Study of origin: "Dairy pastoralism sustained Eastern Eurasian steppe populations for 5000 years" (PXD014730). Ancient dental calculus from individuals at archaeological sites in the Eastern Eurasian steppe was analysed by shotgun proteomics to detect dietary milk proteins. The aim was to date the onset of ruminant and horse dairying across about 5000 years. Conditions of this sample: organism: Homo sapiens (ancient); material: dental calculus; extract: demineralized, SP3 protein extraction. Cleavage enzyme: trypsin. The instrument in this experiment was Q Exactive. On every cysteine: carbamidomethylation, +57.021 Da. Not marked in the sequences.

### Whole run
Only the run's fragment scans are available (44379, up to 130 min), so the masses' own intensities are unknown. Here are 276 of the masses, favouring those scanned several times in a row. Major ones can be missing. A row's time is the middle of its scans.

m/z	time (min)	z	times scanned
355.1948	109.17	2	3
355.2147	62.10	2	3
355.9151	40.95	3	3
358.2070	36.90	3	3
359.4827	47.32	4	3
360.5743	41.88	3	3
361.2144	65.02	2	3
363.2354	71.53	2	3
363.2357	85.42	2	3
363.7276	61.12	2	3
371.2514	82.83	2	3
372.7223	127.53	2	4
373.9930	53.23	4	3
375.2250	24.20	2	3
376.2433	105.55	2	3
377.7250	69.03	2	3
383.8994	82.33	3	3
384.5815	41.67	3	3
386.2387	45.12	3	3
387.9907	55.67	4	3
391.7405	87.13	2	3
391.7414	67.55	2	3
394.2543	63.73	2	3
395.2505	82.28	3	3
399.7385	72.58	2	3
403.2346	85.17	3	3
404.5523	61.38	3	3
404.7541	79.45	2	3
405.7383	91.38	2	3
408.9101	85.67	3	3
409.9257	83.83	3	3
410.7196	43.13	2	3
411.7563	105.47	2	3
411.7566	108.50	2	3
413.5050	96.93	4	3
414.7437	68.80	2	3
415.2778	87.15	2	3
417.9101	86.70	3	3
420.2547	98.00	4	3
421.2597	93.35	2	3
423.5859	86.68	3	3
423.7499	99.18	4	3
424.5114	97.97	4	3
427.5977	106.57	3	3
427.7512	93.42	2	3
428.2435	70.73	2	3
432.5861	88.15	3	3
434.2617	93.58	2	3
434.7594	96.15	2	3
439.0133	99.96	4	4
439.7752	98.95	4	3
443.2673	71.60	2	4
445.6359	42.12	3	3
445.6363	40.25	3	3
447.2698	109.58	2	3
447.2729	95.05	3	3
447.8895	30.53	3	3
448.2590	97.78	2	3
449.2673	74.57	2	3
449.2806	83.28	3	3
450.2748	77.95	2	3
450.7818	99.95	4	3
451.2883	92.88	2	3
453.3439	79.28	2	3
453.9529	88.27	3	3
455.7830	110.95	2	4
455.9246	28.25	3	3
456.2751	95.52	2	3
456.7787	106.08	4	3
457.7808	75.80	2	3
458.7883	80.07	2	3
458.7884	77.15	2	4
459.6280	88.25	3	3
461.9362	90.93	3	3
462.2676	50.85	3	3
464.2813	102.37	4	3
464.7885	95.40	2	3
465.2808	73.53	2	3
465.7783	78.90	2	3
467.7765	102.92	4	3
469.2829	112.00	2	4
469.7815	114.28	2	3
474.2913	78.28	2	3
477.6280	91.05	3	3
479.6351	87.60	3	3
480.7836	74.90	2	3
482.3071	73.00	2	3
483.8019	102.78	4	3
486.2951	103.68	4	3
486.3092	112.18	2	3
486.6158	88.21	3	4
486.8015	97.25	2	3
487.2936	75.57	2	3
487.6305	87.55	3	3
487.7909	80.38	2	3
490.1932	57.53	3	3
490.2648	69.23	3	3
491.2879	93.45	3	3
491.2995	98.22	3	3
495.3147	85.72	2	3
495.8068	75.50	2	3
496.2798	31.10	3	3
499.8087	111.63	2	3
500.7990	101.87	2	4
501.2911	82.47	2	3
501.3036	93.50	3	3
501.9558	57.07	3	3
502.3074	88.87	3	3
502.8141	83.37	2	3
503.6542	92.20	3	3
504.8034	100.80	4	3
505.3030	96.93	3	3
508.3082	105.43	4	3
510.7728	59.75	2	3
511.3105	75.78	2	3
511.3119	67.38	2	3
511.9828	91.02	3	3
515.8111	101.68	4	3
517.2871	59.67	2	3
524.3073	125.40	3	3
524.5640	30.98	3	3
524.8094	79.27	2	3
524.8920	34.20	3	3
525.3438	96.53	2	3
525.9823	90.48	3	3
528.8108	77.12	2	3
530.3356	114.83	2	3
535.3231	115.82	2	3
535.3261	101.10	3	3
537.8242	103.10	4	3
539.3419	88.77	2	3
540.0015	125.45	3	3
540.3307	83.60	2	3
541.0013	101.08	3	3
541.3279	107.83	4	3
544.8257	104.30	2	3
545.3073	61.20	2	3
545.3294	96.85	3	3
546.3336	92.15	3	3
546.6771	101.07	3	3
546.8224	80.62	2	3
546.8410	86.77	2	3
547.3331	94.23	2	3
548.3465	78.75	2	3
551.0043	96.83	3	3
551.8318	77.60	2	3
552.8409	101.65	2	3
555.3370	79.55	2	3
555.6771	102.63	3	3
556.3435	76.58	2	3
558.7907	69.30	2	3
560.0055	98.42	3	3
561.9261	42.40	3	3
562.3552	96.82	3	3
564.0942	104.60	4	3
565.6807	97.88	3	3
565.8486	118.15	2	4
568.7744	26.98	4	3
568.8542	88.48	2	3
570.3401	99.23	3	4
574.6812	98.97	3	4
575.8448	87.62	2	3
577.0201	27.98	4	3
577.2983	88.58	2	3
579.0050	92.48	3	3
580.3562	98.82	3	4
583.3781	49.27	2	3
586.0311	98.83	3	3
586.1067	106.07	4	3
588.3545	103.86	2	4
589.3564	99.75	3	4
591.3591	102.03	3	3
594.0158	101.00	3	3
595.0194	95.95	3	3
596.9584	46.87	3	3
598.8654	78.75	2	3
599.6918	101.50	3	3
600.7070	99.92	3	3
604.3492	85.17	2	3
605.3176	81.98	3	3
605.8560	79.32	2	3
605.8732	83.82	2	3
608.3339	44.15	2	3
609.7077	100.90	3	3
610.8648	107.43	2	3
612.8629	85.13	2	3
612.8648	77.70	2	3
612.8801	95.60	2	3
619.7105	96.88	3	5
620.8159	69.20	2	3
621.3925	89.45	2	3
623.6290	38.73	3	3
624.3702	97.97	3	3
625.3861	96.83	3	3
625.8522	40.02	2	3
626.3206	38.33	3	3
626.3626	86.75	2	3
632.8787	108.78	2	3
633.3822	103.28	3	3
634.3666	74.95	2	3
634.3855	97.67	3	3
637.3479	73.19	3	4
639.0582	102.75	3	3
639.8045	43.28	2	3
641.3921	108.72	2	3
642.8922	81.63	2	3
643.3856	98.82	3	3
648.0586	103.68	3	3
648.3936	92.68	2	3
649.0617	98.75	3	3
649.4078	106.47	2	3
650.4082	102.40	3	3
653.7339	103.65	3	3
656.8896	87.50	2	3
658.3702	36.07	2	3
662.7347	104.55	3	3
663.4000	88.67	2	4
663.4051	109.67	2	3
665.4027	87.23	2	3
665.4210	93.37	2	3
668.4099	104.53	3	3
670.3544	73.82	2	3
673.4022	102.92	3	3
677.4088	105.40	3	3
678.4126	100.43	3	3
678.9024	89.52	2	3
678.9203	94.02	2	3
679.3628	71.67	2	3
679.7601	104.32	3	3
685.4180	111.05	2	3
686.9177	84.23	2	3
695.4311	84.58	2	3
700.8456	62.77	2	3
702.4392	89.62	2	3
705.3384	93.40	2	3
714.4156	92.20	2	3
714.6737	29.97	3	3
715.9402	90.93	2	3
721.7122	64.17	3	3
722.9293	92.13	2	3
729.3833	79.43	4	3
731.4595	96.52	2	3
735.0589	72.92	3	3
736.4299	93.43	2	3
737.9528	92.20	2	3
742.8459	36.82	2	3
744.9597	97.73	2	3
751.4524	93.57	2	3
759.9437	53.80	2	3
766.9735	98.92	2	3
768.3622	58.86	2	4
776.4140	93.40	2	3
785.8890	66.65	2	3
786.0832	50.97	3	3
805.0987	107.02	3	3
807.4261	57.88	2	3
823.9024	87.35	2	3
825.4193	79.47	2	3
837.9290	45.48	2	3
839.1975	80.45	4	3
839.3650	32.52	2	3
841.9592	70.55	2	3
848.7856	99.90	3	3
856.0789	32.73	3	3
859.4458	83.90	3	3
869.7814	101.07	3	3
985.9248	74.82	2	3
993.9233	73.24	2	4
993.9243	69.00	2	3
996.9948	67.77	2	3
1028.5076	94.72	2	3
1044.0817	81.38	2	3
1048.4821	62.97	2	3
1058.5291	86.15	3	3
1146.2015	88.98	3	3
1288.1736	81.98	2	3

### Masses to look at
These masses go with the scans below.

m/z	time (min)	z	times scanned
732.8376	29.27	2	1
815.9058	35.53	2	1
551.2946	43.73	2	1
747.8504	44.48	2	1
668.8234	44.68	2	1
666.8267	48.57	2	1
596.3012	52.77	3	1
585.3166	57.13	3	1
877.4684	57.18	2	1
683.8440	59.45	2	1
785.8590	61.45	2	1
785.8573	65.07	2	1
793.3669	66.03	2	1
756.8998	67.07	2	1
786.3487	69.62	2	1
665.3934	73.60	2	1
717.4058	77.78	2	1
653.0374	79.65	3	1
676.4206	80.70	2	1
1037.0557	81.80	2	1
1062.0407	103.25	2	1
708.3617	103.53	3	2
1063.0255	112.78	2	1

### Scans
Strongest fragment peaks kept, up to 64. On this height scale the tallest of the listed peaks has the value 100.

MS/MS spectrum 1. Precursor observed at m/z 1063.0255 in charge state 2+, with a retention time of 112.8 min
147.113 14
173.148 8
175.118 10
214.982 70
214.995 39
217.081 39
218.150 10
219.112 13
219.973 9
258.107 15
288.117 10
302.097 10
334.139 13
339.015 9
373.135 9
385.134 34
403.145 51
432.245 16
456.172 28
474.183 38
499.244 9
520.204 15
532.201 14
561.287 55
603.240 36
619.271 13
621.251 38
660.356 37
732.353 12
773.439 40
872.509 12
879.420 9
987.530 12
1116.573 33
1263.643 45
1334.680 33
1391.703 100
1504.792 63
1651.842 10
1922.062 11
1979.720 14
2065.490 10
Assigned peaks: 147.113 [y1]; 217.081 [b2]; 218.150 [y2]; 219.112 [int(AF)]; 258.107 [int(ADA)]; 288.117 [b3]; 302.097 [int(DAD)]; 334.139 [int(DAF)]; 373.135 [int(DADA)]; 385.134 [b4-18]; 403.145 [b4]; 432.245 [y4]; 456.172 [b5-18]; 474.183 [b5]; 561.287 [y5]; 603.240 [b6-18]; 621.251 [b6]; 660.356 [y6]; 773.439 [y7]; 872.509 [y8]; 987.530 [y9]; 1116.573 [y10]; 1263.643 [y11]; 1334.680 [y12]; 1391.703 [y13]; 1504.792 [y14]; 1651.842 [y15]
Ranked matches: {"TDADAFLGAFQ(+0.98)DVLVEN(+0.98)VAK": 0.99}

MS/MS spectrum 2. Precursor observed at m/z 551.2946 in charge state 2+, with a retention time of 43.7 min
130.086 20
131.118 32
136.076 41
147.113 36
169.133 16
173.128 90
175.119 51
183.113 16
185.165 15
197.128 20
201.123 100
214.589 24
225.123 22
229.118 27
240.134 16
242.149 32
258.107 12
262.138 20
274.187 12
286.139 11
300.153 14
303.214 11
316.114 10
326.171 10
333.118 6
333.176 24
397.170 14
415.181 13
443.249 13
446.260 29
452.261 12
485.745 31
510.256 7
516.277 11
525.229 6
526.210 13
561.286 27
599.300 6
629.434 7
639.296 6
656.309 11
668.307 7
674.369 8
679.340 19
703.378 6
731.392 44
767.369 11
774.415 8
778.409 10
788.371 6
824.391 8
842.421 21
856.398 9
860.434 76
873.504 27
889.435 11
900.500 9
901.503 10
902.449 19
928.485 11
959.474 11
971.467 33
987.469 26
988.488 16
Assigned peaks: 130.086 [y1-17]; 147.113 [y1]; 225.123 [b2-17]; 242.149 [b2]; 262.138 [y2]; 286.139 [int(GLD)]; 300.153 [int(EGL)]; 333.176 [y3]; 415.181 [int(EGLD)]; 446.260 [y4]; 485.745 [y9-18(2+)]; 561.286 [y5]; 639.296 [b6-17]; 674.369 [y6]; 731.392 [y7]; 842.421 [y8-18]; 860.434 [y8]; 971.467 [y9-17]; 988.488 [y9]
Ranked matches: {"IQEGLDLADK": 0.99}

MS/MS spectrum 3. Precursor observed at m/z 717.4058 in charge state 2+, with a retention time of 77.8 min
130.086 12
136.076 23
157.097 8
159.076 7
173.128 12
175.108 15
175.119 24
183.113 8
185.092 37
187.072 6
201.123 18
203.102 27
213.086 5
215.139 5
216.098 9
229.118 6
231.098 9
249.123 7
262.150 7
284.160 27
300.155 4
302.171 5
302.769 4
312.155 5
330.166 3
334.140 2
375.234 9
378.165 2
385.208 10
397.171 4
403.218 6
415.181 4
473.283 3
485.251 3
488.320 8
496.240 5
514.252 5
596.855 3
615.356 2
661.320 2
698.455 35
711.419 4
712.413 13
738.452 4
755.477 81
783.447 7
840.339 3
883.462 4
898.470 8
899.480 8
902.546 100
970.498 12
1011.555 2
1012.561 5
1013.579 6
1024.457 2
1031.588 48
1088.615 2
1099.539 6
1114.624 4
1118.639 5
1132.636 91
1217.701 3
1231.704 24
Assigned peaks: 173.128 [int(TV-28)]; 175.108 [a2]; 175.119 [y1]; 183.113 [int(TV-18)]; 185.092 [b2-18]; 201.123 [int(TV)]; 203.102 [b2]; 213.086 [int(TE-18)]; 231.098 [int(TE)]; 262.150 [y2]; 284.160 [b3-18]; 302.171 [b3]; 312.155 [int(VTE-18)]; 330.166 [int(VTE)]; 334.140 [int(EFG)]; 375.234 [y3]; 378.165 [int(TEF)]; 385.208 [b4-18]; 403.218 [b4]; 488.320 [y4]; 514.252 [b5-18]; 661.320 [b6-18]; 698.455 [y6]; 738.452 [y7-17]; 755.477 [y7]; 902.546 [y8]; 1013.579 [y9-18]; 1031.588 [y9]; 1114.624 [y10-18]; 1132.636 [y10]; 1231.704 [y11]
Ranked matches: {"TTVTEFGPILLSR": 0.99}

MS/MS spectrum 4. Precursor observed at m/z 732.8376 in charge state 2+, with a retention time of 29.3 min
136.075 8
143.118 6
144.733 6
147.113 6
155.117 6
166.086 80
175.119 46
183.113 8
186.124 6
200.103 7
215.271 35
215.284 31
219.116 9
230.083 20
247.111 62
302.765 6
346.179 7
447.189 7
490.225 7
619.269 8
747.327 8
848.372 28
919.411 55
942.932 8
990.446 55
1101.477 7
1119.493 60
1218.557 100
Assigned peaks: 175.119 [y1]; 183.113 [b2-64]; 219.116 [a2]; 247.111 [b2]; 346.179 [b3]; 447.189 [int(M(+15.99)VEA)]; 490.225 [y4]; 619.269 [y5]; 747.327 [y6]; 848.372 [y7]; 919.411 [y8]; 990.446 [y9]; 1101.477 [y10-18]; 1119.493 [y10]; 1218.557 [y11]
Ranked matches: {"VM(+15.99)VEAATQEEADR": 0.99}

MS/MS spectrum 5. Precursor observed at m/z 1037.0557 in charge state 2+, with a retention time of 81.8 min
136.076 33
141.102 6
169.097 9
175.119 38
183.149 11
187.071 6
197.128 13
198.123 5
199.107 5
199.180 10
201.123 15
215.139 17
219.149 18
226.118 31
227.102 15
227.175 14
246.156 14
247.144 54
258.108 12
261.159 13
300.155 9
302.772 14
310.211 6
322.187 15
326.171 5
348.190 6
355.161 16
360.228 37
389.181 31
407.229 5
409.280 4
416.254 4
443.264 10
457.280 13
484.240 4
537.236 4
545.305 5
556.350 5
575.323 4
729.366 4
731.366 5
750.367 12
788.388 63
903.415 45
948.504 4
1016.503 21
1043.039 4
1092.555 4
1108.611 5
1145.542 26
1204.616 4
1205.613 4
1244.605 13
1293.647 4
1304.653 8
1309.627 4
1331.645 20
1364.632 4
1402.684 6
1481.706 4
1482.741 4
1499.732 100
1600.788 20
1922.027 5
Assigned peaks: 141.102 [int(PA-28)]; 169.097 [int(PA)]; 175.119 [y1]; 187.071 [int(GE)]; 197.128 [int(LT-18)]; 199.107 [int(TP)]; 199.180 [int(LL-28)]; 215.139 [int(LT)]; 219.149 [a2]; 227.175 [int(LL)]; 246.156 [y2]; 247.144 [b2]; 261.159 [int(FL)]; 300.155 [int(EVA)]; 360.228 [b3]; 484.240 [int(PASVE)]; 545.305 [y5]; 556.350 [b5-18]; 731.366 [y7]; 750.367 [y15(2+)]; 788.388 [y8]; 903.415 [y9]; 1016.503 [y10]; 1145.542 [y11]; 1244.605 [y12]; 1331.645 [y13]; 1402.684 [y14]; 1499.732 [y15]; 1600.788 [y16]
Ranked matches: {"VFLLTPASVEIDGGEVAEAR": 0.90}

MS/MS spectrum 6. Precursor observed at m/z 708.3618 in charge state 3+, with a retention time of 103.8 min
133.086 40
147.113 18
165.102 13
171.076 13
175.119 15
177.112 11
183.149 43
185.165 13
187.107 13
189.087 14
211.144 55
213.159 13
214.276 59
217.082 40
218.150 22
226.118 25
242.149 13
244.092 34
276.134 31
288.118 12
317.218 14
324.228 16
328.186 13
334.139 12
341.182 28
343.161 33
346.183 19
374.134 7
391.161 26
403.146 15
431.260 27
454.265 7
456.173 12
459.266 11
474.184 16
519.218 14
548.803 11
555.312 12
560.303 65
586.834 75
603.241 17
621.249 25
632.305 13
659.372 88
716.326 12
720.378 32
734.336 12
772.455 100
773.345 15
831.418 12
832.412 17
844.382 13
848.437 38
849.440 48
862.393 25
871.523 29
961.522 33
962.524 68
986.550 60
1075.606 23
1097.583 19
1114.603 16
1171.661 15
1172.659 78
Relative to scan 1, the neutral mass is about 1.97 Da lighter. The peaks in common include scan 1's b2, b3, b4, b5, b6, y1 and y2. Shifted by that mass: scan 1's y10 to 1114.603.
Assigned peaks: 147.113 [y1]; 185.165 [int(VL-28)]; 189.087 [a2]; 213.159 [int(VL)]; 217.082 [b2]; 218.150 [y2]; 242.149 [int(LGA)]; 244.092 [int(QD)]; 276.134 [int(FQ)]; 288.118 [b3]; 317.218 [y3]; 328.186 [int(DVL)]; 334.139 [int(DAF)]; 343.161 [int(QDV)]; 391.161 [int(FQD)]; 403.146 [b4]; 431.260 [y4]; 456.173 [b5-18]; 474.184 [b5]; 548.803 [y10-18(2+)]; 560.303 [y5]; 603.241 [b6-18]; 621.249 [b6]; 659.372 [y6]; 716.326 [b7-18]; 734.336 [b7]; 772.455 [y7]; 773.345 [b8-18]; 844.382 [b9-18]; 862.393 [b9]; 871.523 [y8]; 986.550 [y9]; 1097.583 [y10-17]; 1114.603 [y10]
Ranked matches: {"TDADAFLGAFQDVLVENVAK": 0.99}

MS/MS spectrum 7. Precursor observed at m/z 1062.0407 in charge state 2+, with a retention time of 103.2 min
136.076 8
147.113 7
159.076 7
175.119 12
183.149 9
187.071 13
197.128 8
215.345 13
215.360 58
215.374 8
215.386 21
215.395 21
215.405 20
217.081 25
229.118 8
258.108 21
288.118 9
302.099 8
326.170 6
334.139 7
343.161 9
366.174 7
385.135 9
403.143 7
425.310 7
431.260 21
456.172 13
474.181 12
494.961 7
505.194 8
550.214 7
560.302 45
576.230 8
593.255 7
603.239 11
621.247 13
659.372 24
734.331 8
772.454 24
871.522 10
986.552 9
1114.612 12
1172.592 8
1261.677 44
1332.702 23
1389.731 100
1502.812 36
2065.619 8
The same neutral mass as scan 6, in a different charge state. The peaks in common include scan 6's y1, y4, y5, y6, y7, y8, y9 and y10.
Assigned peaks: 147.113 [y1]; 159.076 [int(DA-28)]; 187.071 [int(DA)]; 217.081 [b2]; 229.118 [int(VE)]; 258.108 [int(ADA)]; 288.118 [b3]; 302.099 [int(DAD)]; 334.139 [int(DAF)]; 343.161 [int(QDV)]; 385.135 [b4-18]; 403.143 [b4]; 431.260 [y4]; 456.172 [b5-18]; 474.181 [b5]; 560.302 [y5]; 593.255 [a6]; 603.239 [b6-18]; 621.247 [b6]; 659.372 [y6]; 734.331 [b7]; 772.454 [y7]; 871.522 [y8]; 986.552 [y9]; 1114.612 [y10]; 1261.677 [y11]; 1332.702 [y12]; 1389.731 [y13]; 1502.812 [y14]
Ranked matches: {"TDADAFLGAFQDVLVENVAK": 0.99}

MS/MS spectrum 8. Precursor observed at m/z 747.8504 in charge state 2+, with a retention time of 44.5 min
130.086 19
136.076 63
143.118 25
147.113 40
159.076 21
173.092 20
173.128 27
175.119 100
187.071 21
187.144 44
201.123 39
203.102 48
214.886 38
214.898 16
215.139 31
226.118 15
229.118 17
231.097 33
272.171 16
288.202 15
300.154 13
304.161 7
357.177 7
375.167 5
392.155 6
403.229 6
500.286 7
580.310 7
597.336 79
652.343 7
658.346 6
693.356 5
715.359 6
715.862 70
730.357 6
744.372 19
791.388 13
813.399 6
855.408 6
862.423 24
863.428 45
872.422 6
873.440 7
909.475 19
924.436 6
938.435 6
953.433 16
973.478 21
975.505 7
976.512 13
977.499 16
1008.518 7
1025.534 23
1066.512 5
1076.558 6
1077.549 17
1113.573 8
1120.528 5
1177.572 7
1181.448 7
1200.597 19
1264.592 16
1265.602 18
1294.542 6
Assigned peaks: 203.102 [a2]; 229.118 [y2-18]; 231.097 [b2]; 403.229 [y3]; 500.286 [y4]; 580.310 [y5-17]; 597.336 [y5]; 744.372 [y6]; 855.408 [y7-17]; 872.422 [y7]; 909.475 [y8-64]; 973.478 [y8]; 1113.573 [y10-64]; 1120.528 [y9]; 1177.572 [y10]; 1200.597 [y11-64]; 1264.592 [y11]; 1265.602 [y11+i]
Ranked matches: {"TESGFTQM(+15.99)PPRDI": 0.99}

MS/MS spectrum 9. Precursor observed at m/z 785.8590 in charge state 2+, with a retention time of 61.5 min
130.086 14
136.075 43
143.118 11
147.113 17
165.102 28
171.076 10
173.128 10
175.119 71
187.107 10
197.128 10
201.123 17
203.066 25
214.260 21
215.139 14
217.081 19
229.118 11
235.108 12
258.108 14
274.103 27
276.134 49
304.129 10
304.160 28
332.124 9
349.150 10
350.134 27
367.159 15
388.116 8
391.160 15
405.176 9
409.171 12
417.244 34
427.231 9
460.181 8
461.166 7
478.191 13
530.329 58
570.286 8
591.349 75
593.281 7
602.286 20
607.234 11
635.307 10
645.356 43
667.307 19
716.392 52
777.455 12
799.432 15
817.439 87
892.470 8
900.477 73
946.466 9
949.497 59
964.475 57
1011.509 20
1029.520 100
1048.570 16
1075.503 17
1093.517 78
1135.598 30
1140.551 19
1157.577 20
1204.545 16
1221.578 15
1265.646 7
Assigned peaks: 175.119 [y1]; 201.123 [int(DL-28)]; 203.066 [b2]; 229.118 [int(DL)]; 258.108 [int(QE)]; 276.134 [int(FQ)]; 304.160 [y2]; 332.124 [b3-18]; 350.134 [b3]; 391.160 [int(N(+0.98)FQ)]; 405.176 [int(FQE)]; 417.244 [y3]; 460.181 [b4-18]; 461.166 [b4-17]; 478.191 [b4]; 530.329 [y4]; 602.286 [y10-18(2+)]; 607.234 [b5]; 645.356 [y5]; 716.392 [y6]; 799.432 [y7-18]; 817.439 [y7]; 900.477 [y8-64]; 946.466 [y8-18]; 964.475 [y8]; 1029.520 [y9-64]; 1075.503 [y9-18]; 1093.517 [y9]; 1157.577 [y10-64]; 1204.545 [y10-17]; 1221.578 [y10]
Ranked matches: {"SN(+0.98)FQEM(+15.99)TADLLER": 0.98}

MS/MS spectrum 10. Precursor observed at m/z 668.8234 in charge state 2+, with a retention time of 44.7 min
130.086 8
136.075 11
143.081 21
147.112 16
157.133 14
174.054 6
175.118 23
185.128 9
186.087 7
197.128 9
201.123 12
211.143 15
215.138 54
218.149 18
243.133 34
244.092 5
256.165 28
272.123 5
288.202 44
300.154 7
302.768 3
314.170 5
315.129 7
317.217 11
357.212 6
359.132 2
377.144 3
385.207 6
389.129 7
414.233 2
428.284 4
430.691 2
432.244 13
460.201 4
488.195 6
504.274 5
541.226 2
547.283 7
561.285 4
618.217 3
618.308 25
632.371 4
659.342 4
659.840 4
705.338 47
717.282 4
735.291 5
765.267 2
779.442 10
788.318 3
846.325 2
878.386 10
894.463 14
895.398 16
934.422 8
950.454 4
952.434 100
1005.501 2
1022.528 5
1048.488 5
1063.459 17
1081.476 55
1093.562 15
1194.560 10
Assigned peaks: 130.086 [y1-17]; 143.081 [b2]; 147.112 [y1]; 157.133 [int(AL-28)]; 185.128 [int(AL)]; 201.123 [y2-17]; 215.138 [int(LE-28)]; 218.149 [y2]; 243.133 [int(LE)]; 256.165 [b3]; 300.154 [int(LEG)]; 314.170 [int(ALE)]; 317.217 [y3]; 357.212 [a4]; 359.132 [int(EGW(+3.99)-18)]; 377.144 [int(EGW(+3.99))]; 385.207 [b4]; 389.129 [int(SGED)]; 414.233 [y4-18]; 432.244 [y4]; 561.285 [y5]; 618.308 [y6]; 705.338 [y7]; 878.386 [y8-17]; 934.422 [y9-18]; 952.434 [y9]; 1063.459 [y10-18]; 1081.476 [y10]; 1194.560 [y11]
Ranked matches: {"AALEGW(+3.99)SGEDVAK": 0.90}

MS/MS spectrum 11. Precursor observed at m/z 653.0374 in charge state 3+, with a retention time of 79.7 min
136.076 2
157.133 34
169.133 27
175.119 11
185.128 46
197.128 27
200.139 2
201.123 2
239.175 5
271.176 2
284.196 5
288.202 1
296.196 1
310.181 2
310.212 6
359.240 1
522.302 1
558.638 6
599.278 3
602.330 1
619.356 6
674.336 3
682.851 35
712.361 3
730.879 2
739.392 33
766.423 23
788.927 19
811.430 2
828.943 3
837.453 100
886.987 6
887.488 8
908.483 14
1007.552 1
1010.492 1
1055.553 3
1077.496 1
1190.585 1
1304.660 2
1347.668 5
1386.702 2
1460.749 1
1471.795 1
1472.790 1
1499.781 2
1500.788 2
Assigned peaks: 136.076 [immonium Y]; 157.133 [a2]; 169.133 [int(VP-28)]; 175.119 [y1]; 185.128 [b2]; 197.128 [int(VP)]; 271.176 [y2-17]; 284.196 [b3]; 288.202 [y2]; 296.196 [int(VPV)]; 310.181 [y5(2+)]; 310.212 [int(LVP)]; 359.240 [y3]; 522.302 [y4]; 558.638 [y14(3+)]; 599.278 [int(PTRED)]; 602.330 [y5-17]; 619.356 [y5]; 674.336 [y11-17(2+)]; 682.851 [y11(2+)]; 730.879 [y12-17(2+)]; 739.392 [y12(2+)]; 766.423 [y6]; 788.927 [y13(2+)]; 828.943 [y14-17(2+)]; 837.453 [y14(2+)]; 886.987 [y15(2+)]; 887.488 [y15(2+)+i]; 1010.492 [y8]; 1347.668 [y11-17]; 1460.749 [y12-17]
Ranked matches: {"ALVPVLPTREDFPYAIR": 0.99}

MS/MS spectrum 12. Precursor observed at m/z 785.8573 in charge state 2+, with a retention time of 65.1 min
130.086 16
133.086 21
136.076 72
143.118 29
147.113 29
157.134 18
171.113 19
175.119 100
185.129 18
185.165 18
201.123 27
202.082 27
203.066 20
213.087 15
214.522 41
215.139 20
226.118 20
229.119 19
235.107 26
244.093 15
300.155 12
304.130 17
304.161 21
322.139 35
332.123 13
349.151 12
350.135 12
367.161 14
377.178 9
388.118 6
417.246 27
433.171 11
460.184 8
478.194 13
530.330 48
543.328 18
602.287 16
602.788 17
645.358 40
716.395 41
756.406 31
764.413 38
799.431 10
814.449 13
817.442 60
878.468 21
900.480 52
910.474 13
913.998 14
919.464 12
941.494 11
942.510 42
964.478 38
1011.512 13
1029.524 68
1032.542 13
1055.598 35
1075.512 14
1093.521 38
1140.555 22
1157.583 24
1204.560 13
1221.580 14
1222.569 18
The same precursor as scan 9, but 4 min later. Recurring here: that scan's y3, y4, y5, y6, y7, y8, y9 and y10.
Assigned peaks: 175.119 [y1]; 203.066 [b2]; 300.155 [int(ADL)]; 304.161 [y2]; 322.139 [a3]; 332.123 [b3-18]; 350.135 [b3]; 417.246 [y3]; 460.184 [b4-18]; 478.194 [b4]; 530.330 [y4]; 602.287 [y10-18(2+)]; 602.788 [y10-18(2+)+i]; 645.358 [y5]; 716.395 [y6]; 799.431 [y7-18]; 817.442 [y7]; 900.480 [y8-64]; 964.478 [y8]; 1029.524 [y9-64]; 1075.512 [y9-18]; 1093.521 [y9]; 1157.583 [y10-64]; 1204.560 [y10-17]; 1221.580 [y10]
Ranked matches: {"SN(+0.98)FQEM(+15.99)TADLLER": 0.95}

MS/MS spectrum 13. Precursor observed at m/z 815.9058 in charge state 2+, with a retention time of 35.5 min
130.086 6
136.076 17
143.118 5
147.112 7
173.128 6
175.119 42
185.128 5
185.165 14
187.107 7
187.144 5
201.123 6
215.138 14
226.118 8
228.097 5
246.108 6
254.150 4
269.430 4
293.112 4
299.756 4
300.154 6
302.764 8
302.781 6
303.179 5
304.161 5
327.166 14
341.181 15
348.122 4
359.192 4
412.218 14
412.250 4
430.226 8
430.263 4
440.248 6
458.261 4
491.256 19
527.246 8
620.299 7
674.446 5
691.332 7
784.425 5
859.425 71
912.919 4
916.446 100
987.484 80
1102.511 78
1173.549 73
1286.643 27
Assigned peaks: 175.119 [y1]; 185.128 [int(LA)]; 187.107 [b2]; 187.144 [int(TL-28)]; 215.138 [int(TL)]; 226.118 [b3-18]; 228.097 [int(SGT-18)]; 246.108 [int(SGT)]; 300.154 [int(LAD)]; 327.166 [b4-18]; 359.192 [int(SGTL)]; 430.263 [a5]; 440.248 [b5-18]; 458.261 [b5]; 491.256 [y4]; 620.299 [y5]; 691.332 [y6]; 859.425 [y8]; 916.446 [y9]; 987.484 [y10]; 1102.511 [y11]; 1173.549 [y12]; 1286.643 [y13]
Ranked matches: {"VSGTLADAGPAAESQTR": 0.99}

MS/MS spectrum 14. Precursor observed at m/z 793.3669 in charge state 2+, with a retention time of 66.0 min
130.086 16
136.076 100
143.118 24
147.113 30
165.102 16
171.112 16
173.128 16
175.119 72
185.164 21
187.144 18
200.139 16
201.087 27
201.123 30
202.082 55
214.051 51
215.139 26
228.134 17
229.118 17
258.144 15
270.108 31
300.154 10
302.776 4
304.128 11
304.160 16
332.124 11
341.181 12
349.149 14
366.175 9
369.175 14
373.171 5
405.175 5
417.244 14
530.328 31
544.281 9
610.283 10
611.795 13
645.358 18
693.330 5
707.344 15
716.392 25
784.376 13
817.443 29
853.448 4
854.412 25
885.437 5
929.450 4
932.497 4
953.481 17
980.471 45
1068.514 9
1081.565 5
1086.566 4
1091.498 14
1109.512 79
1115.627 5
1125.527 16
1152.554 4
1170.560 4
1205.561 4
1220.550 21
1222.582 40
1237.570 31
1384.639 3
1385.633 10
Relative to scan 9, this peptide measures about 15.02 Da heavier. Recurring here: scan 9's y1, y2, y3, y4, y5, y6 and y7.
Assigned peaks: 175.119 [y1]; 202.082 [b2]; 300.154 [int(ADL)]; 304.160 [y2]; 332.124 [b3-17]; 349.149 [b3]; 405.175 [int(FQE)]; 417.244 [y3]; 530.328 [y4]; 610.283 [y10-18(2+)]; 645.358 [y5]; 716.392 [y6]; 817.443 [y7]; 980.471 [y8]; 1091.498 [y9-18]; 1109.512 [y9]; 1220.550 [y10-17]; 1237.570 [y10]; 1384.639 [y11]
Ranked matches: {"SNFQEM(+31.99)TADLLER": 0.90}

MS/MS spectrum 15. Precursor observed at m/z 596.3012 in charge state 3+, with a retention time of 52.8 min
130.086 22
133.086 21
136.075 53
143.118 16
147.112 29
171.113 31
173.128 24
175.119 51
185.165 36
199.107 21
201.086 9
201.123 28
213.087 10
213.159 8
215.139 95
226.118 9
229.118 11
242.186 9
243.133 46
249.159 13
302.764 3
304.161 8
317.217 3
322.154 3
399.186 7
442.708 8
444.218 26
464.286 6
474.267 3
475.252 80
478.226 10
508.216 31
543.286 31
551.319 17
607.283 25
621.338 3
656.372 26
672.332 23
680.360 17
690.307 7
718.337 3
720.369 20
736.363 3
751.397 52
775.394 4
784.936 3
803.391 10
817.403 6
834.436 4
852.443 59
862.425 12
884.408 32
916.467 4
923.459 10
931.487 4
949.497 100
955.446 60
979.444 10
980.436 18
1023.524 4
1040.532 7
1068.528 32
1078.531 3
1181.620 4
Assigned peaks: 130.086 [y1-17]; 136.075 [immonium Y]; 147.112 [y1]; 242.186 [y2-18]; 317.217 [y3]; 399.186 [int(EPTA)]; 464.286 [y4]; 475.252 [y9(2+)]; 551.319 [y5]; 680.360 [y6]; 751.397 [y7]; 834.436 [y8-18]; 852.443 [y8]; 931.487 [y9-18]; 949.497 [y9]; 1078.531 [y10]
Ranked matches: {"FYERIEPTAESFGLK": 0.90}

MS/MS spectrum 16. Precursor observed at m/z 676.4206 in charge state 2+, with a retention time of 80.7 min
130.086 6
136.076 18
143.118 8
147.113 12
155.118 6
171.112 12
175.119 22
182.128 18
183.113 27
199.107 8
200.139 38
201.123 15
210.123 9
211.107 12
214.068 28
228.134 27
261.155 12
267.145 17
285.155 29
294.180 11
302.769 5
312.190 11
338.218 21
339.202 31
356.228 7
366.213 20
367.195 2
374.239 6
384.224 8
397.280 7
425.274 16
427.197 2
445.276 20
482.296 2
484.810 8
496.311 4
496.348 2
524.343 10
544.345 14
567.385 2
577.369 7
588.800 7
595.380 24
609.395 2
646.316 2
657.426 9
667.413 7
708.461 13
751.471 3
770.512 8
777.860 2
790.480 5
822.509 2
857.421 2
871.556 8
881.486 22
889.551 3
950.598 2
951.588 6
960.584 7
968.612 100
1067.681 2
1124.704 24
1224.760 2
Assigned peaks: 130.086 [y1-17]; 143.118 [int(VA-28)]; 147.113 [y1]; 171.112 [int(VA)]; 199.107 [int(PT)]; 200.139 [a2]; 210.123 [b2-18]; 211.107 [b2-17]; 228.134 [b2]; 261.155 [y2]; 267.145 [b3-18]; 285.155 [b3]; 294.180 [int(PTI-18)]; 312.190 [int(PTI)]; 356.228 [y3-18]; 366.213 [b4-18]; 367.195 [b4-17]; 374.239 [y3]; 384.224 [b4]; 397.280 [int(ILVA)]; 425.274 [int(PTIL)]; 445.276 [y4]; 484.810 [y9(2+)]; 524.343 [int(PTILV)]; 544.345 [y5]; 595.380 [int(PTILVA)]; 657.426 [y6]; 667.413 [parent-18(2+)]; 770.512 [y7]; 790.480 [b8-18]; 871.556 [y8]; 889.551 [b9-18]; 950.598 [y9-18]; 951.588 [y9-17]; 960.584 [b10-18]; 968.612 [y9]; 1067.681 [y10]; 1124.704 [y11]
Ranked matches: {"QVGVPTILVALNK": 0.99}

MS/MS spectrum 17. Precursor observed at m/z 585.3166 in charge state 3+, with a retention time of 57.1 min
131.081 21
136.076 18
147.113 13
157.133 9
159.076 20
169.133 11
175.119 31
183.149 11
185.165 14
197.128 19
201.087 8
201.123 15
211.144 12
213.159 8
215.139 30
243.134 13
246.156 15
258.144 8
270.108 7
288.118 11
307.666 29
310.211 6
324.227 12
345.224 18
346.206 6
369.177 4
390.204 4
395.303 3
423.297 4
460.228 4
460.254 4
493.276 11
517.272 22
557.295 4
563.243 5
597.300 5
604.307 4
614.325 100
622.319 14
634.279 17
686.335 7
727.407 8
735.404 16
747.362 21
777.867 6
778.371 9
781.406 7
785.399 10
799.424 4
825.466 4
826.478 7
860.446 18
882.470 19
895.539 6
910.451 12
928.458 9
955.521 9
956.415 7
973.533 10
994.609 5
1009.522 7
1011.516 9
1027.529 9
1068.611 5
Assigned peaks: 175.119 [y1]; 183.149 [int(IP-28)]; 185.165 [int(VI-28)]; 201.087 [int(AE)]; 211.144 [int(IP)]; 213.159 [int(VI)]; 215.139 [a2]; 243.134 [b2]; 246.156 [y2]; 270.108 [int(PGD)]; 307.666 [y6(2+)]; 310.211 [int(VIP)]; 345.224 [y3]; 369.177 [int(PGDV)]; 460.254 [y4]; 517.272 [y5]; 597.300 [y6-17]; 614.325 [y6]; 686.335 [b6]; 727.407 [y7]; 781.406 [b7-18]; 799.424 [b7]; 826.478 [y8]; 910.451 [b8-18]; 928.458 [b8]; 955.521 [y9]; 1009.522 [b9-18]; 1027.529 [b9]; 1068.611 [y10]
Ranked matches: {"EIAEDKLEVIPGDVAR": 0.99}

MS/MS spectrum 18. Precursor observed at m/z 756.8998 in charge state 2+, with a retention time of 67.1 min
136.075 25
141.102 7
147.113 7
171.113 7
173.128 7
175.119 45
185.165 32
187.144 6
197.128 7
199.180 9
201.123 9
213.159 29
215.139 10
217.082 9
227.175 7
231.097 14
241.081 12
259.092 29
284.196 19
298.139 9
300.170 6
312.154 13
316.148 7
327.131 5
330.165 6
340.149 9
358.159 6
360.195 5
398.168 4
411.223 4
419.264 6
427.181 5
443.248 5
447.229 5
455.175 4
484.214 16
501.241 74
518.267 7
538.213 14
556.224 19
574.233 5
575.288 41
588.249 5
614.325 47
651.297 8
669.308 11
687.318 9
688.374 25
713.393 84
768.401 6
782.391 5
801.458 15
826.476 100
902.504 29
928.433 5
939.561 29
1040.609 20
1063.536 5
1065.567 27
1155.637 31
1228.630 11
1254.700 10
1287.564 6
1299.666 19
Assigned peaks: 175.119 [y1]; 187.144 [int(TL-28)]; 197.128 [int(TL-18)]; 199.180 [int(LI-28)]; 215.139 [int(TL)]; 217.082 [int(DT)]; 227.175 [int(LI)]; 231.097 [a2]; 241.081 [b2-18]; 259.092 [b2]; 298.139 [int(VDT-18)]; 316.148 [int(VDT)]; 327.131 [int(PND)]; 330.165 [a3]; 340.149 [b3-18]; 358.159 [b3]; 443.248 [int(DTLI)]; 455.175 [b4-18]; 484.214 [y4-17]; 501.241 [y4]; 556.224 [b5-18]; 574.233 [b5]; 614.325 [y5]; 669.308 [b6-18]; 687.318 [b6]; 713.393 [y6]; 782.391 [b7-18]; 826.476 [y7]; 939.561 [y8]; 1040.609 [y9]; 1155.637 [y10]; 1254.700 [y11]
Ranked matches: {"EEVDTLIVIPNDR": 0.99}
Looks chimeric with: LVAYYTLIGASGQR, charge 2, m/z 756.42; its peaks: 213.159 [b2]; 284.196 [b3]; 447.229 [y4]; 518.267 [y5]; 575.288 [y6]; 688.374 [y7]; 801.458 [y8]; 902.504 [y9]; 1065.567 [y10]; 1228.630 [y11]; 1299.666 [y12]

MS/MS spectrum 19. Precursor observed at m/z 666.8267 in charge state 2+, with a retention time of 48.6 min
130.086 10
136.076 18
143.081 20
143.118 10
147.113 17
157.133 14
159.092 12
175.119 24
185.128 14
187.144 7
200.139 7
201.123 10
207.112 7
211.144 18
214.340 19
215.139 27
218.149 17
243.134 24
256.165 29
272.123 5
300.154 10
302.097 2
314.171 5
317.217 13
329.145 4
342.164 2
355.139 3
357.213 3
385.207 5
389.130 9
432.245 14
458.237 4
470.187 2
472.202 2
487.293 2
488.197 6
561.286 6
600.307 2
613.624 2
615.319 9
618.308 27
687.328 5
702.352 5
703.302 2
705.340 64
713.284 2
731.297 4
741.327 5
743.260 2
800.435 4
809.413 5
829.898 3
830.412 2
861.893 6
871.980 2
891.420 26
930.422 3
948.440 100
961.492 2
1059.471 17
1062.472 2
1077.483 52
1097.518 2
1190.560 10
Compared with scan 10, the neutral mass is about 3.99 Da lighter. The peaks in common include that scan's b4, y1, y2, y3, y4, y5, y6 and y7. Moved by the same mass: scan 10's y9 to 948.440, y10 to 1077.483, y11 to 1190.560.
Assigned peaks: 130.086 [y1-17]; 143.081 [b2]; 147.113 [y1]; 157.133 [int(AL-28)]; 159.092 [immonium W]; 185.128 [int(AL)]; 200.139 [y2-18]; 201.123 [y2-17]; 215.139 [int(LE-28)]; 218.149 [y2]; 243.134 [int(LE)]; 256.165 [b3]; 300.154 [int(LEG)]; 302.097 [int(GED)]; 314.171 [int(ALE)]; 317.217 [y3]; 357.213 [a4]; 385.207 [b4]; 389.130 [int(SGED)]; 432.245 [y4]; 561.286 [y5]; 618.308 [y6]; 687.328 [y7-18]; 705.340 [y7]; 891.420 [y8]; 930.422 [y9-18]; 948.440 [y9]; 1059.471 [y10-18]; 1077.483 [y10]; 1190.560 [y11]
Ranked matches: {"AALEGWSGEDVAK": 0.99}

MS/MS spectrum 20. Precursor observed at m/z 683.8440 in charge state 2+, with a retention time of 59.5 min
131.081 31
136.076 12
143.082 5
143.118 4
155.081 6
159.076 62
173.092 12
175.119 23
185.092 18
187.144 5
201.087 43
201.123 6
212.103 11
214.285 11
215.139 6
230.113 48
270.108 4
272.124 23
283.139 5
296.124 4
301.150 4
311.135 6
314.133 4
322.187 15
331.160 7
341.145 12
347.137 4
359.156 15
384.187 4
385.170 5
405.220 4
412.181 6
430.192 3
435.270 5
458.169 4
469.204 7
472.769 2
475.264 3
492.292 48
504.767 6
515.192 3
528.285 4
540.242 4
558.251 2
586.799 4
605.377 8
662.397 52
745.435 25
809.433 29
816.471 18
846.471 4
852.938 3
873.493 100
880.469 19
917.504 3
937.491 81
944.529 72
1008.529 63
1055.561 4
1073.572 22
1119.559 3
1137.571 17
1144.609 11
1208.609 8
Assigned peaks: 131.081 [a2]; 143.082 [int(AA)]; 159.076 [b2]; 173.092 [int(AE-28)]; 175.119 [y1]; 201.087 [int(AE)]; 212.103 [b3-18]; 230.113 [b3]; 272.124 [int(AAE)]; 322.187 [y2]; 331.160 [a4]; 341.145 [b4-18]; 347.137 [int(AGAM(+15.99))]; 359.156 [b4]; 405.220 [y7(2+)]; 412.181 [b5-18]; 430.192 [b5]; 435.270 [y3]; 469.204 [b6-18]; 472.769 [y10-64(2+)]; 475.264 [y4-17]; 492.292 [y4]; 504.767 [y10(2+)]; 540.242 [b7-18]; 558.251 [b7]; 605.377 [y5]; 662.397 [y6]; 745.435 [y7-64]; 809.433 [y7]; 816.471 [y8-64]; 873.493 [y9-64]; 880.469 [y8]; 937.491 [y9]; 944.529 [y10-64]; 1008.529 [y10]; 1073.572 [y11-64]; 1119.559 [y11-18]; 1137.571 [y11]; 1144.609 [y12-64]; 1208.609 [y12]
Ranked matches: {"SAAEAGAM(+15.99)GIGLFR": 0.99}

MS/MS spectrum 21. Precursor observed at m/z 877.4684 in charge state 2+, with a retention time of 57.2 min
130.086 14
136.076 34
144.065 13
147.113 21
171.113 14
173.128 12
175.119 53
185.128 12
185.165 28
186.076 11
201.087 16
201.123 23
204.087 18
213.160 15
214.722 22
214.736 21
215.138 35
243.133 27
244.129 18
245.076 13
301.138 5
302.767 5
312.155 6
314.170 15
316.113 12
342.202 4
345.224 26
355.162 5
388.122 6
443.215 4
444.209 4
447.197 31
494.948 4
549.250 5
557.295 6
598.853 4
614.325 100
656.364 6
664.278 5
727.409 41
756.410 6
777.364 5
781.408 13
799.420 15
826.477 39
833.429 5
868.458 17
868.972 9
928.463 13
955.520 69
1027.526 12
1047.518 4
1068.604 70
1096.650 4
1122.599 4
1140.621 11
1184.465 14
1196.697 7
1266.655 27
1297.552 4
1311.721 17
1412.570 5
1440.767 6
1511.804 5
The same neutral mass as scan 17, at another charge and at about the same time. Recurring here: scan 17's b9, y1, y3, y6, y7, y8, y9 and y10.
Assigned peaks: 171.113 [int(VA)]; 175.119 [y1]; 185.128 [int(IA)]; 185.165 [int(VI-28)]; 201.087 [int(AE)]; 213.160 [int(VI)]; 215.138 [a2]; 243.133 [b2]; 244.129 [int(DK)]; 245.076 [int(ED)]; 314.170 [b3]; 316.113 [int(AED)]; 342.202 [int(LEV)]; 345.224 [y3]; 443.215 [b4]; 444.209 [int(AEDK)]; 598.853 [y11(2+)]; 614.325 [y6]; 656.364 [y12(2+)]; 727.409 [y7]; 756.410 [y14(2+)]; 781.408 [b7-18]; 799.420 [b7]; 826.477 [y8]; 868.458 [parent-18(2+)]; 928.463 [b8]; 955.520 [y9]; 1027.526 [b9]; 1068.604 [y10]; 1122.599 [b10-18]; 1140.621 [b10]; 1196.697 [y11]; 1311.721 [y12]; 1440.767 [y13]; 1511.804 [y14]
Ranked matches: {"EIAEDKLEVIPGDVAR": 0.99}

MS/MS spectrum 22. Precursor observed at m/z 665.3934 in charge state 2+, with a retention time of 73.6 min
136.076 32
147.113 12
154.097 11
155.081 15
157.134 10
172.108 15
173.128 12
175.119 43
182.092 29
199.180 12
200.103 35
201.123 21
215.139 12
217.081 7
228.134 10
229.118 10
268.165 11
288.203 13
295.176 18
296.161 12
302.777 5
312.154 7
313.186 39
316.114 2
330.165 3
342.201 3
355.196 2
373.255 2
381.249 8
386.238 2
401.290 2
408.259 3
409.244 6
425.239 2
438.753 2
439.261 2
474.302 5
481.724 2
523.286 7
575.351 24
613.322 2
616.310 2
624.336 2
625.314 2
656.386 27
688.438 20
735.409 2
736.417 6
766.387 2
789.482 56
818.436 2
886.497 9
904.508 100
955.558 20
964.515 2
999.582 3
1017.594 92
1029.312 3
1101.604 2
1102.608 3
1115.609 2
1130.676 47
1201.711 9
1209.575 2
Assigned peaks: 172.108 [a2]; 173.128 [int(TV-28)]; 175.119 [y1]; 182.092 [b2-18]; 200.103 [b2]; 201.123 [int(TV)]; 215.139 [int(TI)]; 217.081 [int(DT)]; 229.118 [int(ID)]; 295.176 [b3-18]; 296.161 [b3-17]; 312.154 [int(IDT-18)]; 313.186 [b3]; 330.165 [int(IDT)]; 342.201 [int(IID)]; 373.255 [y3]; 386.238 [y7-18(2+)]; 408.259 [b4-18]; 409.244 [b4-17]; 474.302 [y4]; 523.286 [b5-18]; 575.351 [y5]; 624.336 [b6-18]; 625.314 [b6-17]; 656.386 [parent-18(2+)]; 688.438 [y6]; 789.482 [y7]; 886.497 [y8-18]; 904.508 [y8]; 999.582 [y9-18]; 1017.594 [y9]; 1130.676 [y10]; 1201.711 [y11]
Ranked matches: {"QAIIDTITTVVR": 0.99}

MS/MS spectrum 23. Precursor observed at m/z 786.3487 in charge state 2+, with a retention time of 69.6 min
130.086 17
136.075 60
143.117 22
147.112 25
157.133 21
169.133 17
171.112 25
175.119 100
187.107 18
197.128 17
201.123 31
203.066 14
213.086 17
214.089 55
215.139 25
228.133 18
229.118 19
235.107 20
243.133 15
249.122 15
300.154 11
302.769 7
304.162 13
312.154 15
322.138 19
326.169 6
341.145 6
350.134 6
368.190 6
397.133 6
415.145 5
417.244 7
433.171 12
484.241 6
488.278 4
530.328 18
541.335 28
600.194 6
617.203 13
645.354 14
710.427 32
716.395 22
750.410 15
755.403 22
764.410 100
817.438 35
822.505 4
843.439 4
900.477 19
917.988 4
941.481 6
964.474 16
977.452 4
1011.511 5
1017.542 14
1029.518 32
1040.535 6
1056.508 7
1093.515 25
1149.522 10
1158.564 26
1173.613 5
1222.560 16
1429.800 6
Relative to scan 9, this peptide measures about 0.98 Da heavier. Shared peaks include scan 9's y2, y3, y4, y5, y6, y7, y8 and y9. Shifted by that mass: scan 9's y10 to 1222.560.
Assigned peaks: 175.119 [y1]; 203.066 [b2]; 300.154 [int(ADL)]; 304.162 [y2]; 322.138 [a3]; 350.134 [b3]; 417.244 [y3]; 530.328 [y4]; 645.354 [y5]; 716.395 [y6]; 817.438 [y7]; 900.477 [y8-64]; 964.474 [y8]; 1029.518 [y9-64]; 1093.515 [y9]; 1158.564 [y10-64]; 1222.560 [y10]
Ranked matches: {"SN(+0.98)FQ(+0.98)EM(+15.99)TADLLER": 0.98}

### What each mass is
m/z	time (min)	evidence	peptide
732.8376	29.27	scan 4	VM(+15.99)VEAATQEEADR
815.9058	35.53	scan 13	VSGTLADAGPAAESQTR
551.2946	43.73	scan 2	IQEGLDLADK
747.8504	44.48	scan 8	TESGFTQM(+15.99)PPRDI
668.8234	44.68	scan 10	AALEGW(+3.99)SGEDVAK
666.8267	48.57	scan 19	AALEGWSGEDVAK
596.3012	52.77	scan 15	FYERIEPTAESFGLK
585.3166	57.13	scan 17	EIAEDKLEVIPGDVAR
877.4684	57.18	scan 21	EIAEDKLEVIPGDVAR
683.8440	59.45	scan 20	SAAEAGAM(+15.99)GIGLFR
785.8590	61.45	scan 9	SN(+0.98)FQEM(+15.99)TADLLER
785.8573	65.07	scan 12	SN(+0.98)FQEM(+15.99)TADLLER
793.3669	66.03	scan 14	SNFQEM(+31.99)TADLLER
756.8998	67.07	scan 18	EEVDTLIVIPNDR
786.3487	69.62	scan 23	SN(+0.98)FQ(+0.98)EM(+15.99)TADLLER
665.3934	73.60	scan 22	QAIIDTITTVVR
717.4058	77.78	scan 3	TTVTEFGPILLSR
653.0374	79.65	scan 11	ALVPVLPTREDFPYAIR
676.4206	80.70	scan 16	QVGVPTILVALNK
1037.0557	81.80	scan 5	VFLLTPASVEIDGGEVAEAR
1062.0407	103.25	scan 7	TDADAFLGAFQDVLVENVAK
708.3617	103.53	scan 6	TDADAFLGAFQDVLVENVAK
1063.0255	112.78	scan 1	TDADAFLGAFQ(+0.98)DVLVEN(+0.98)VAK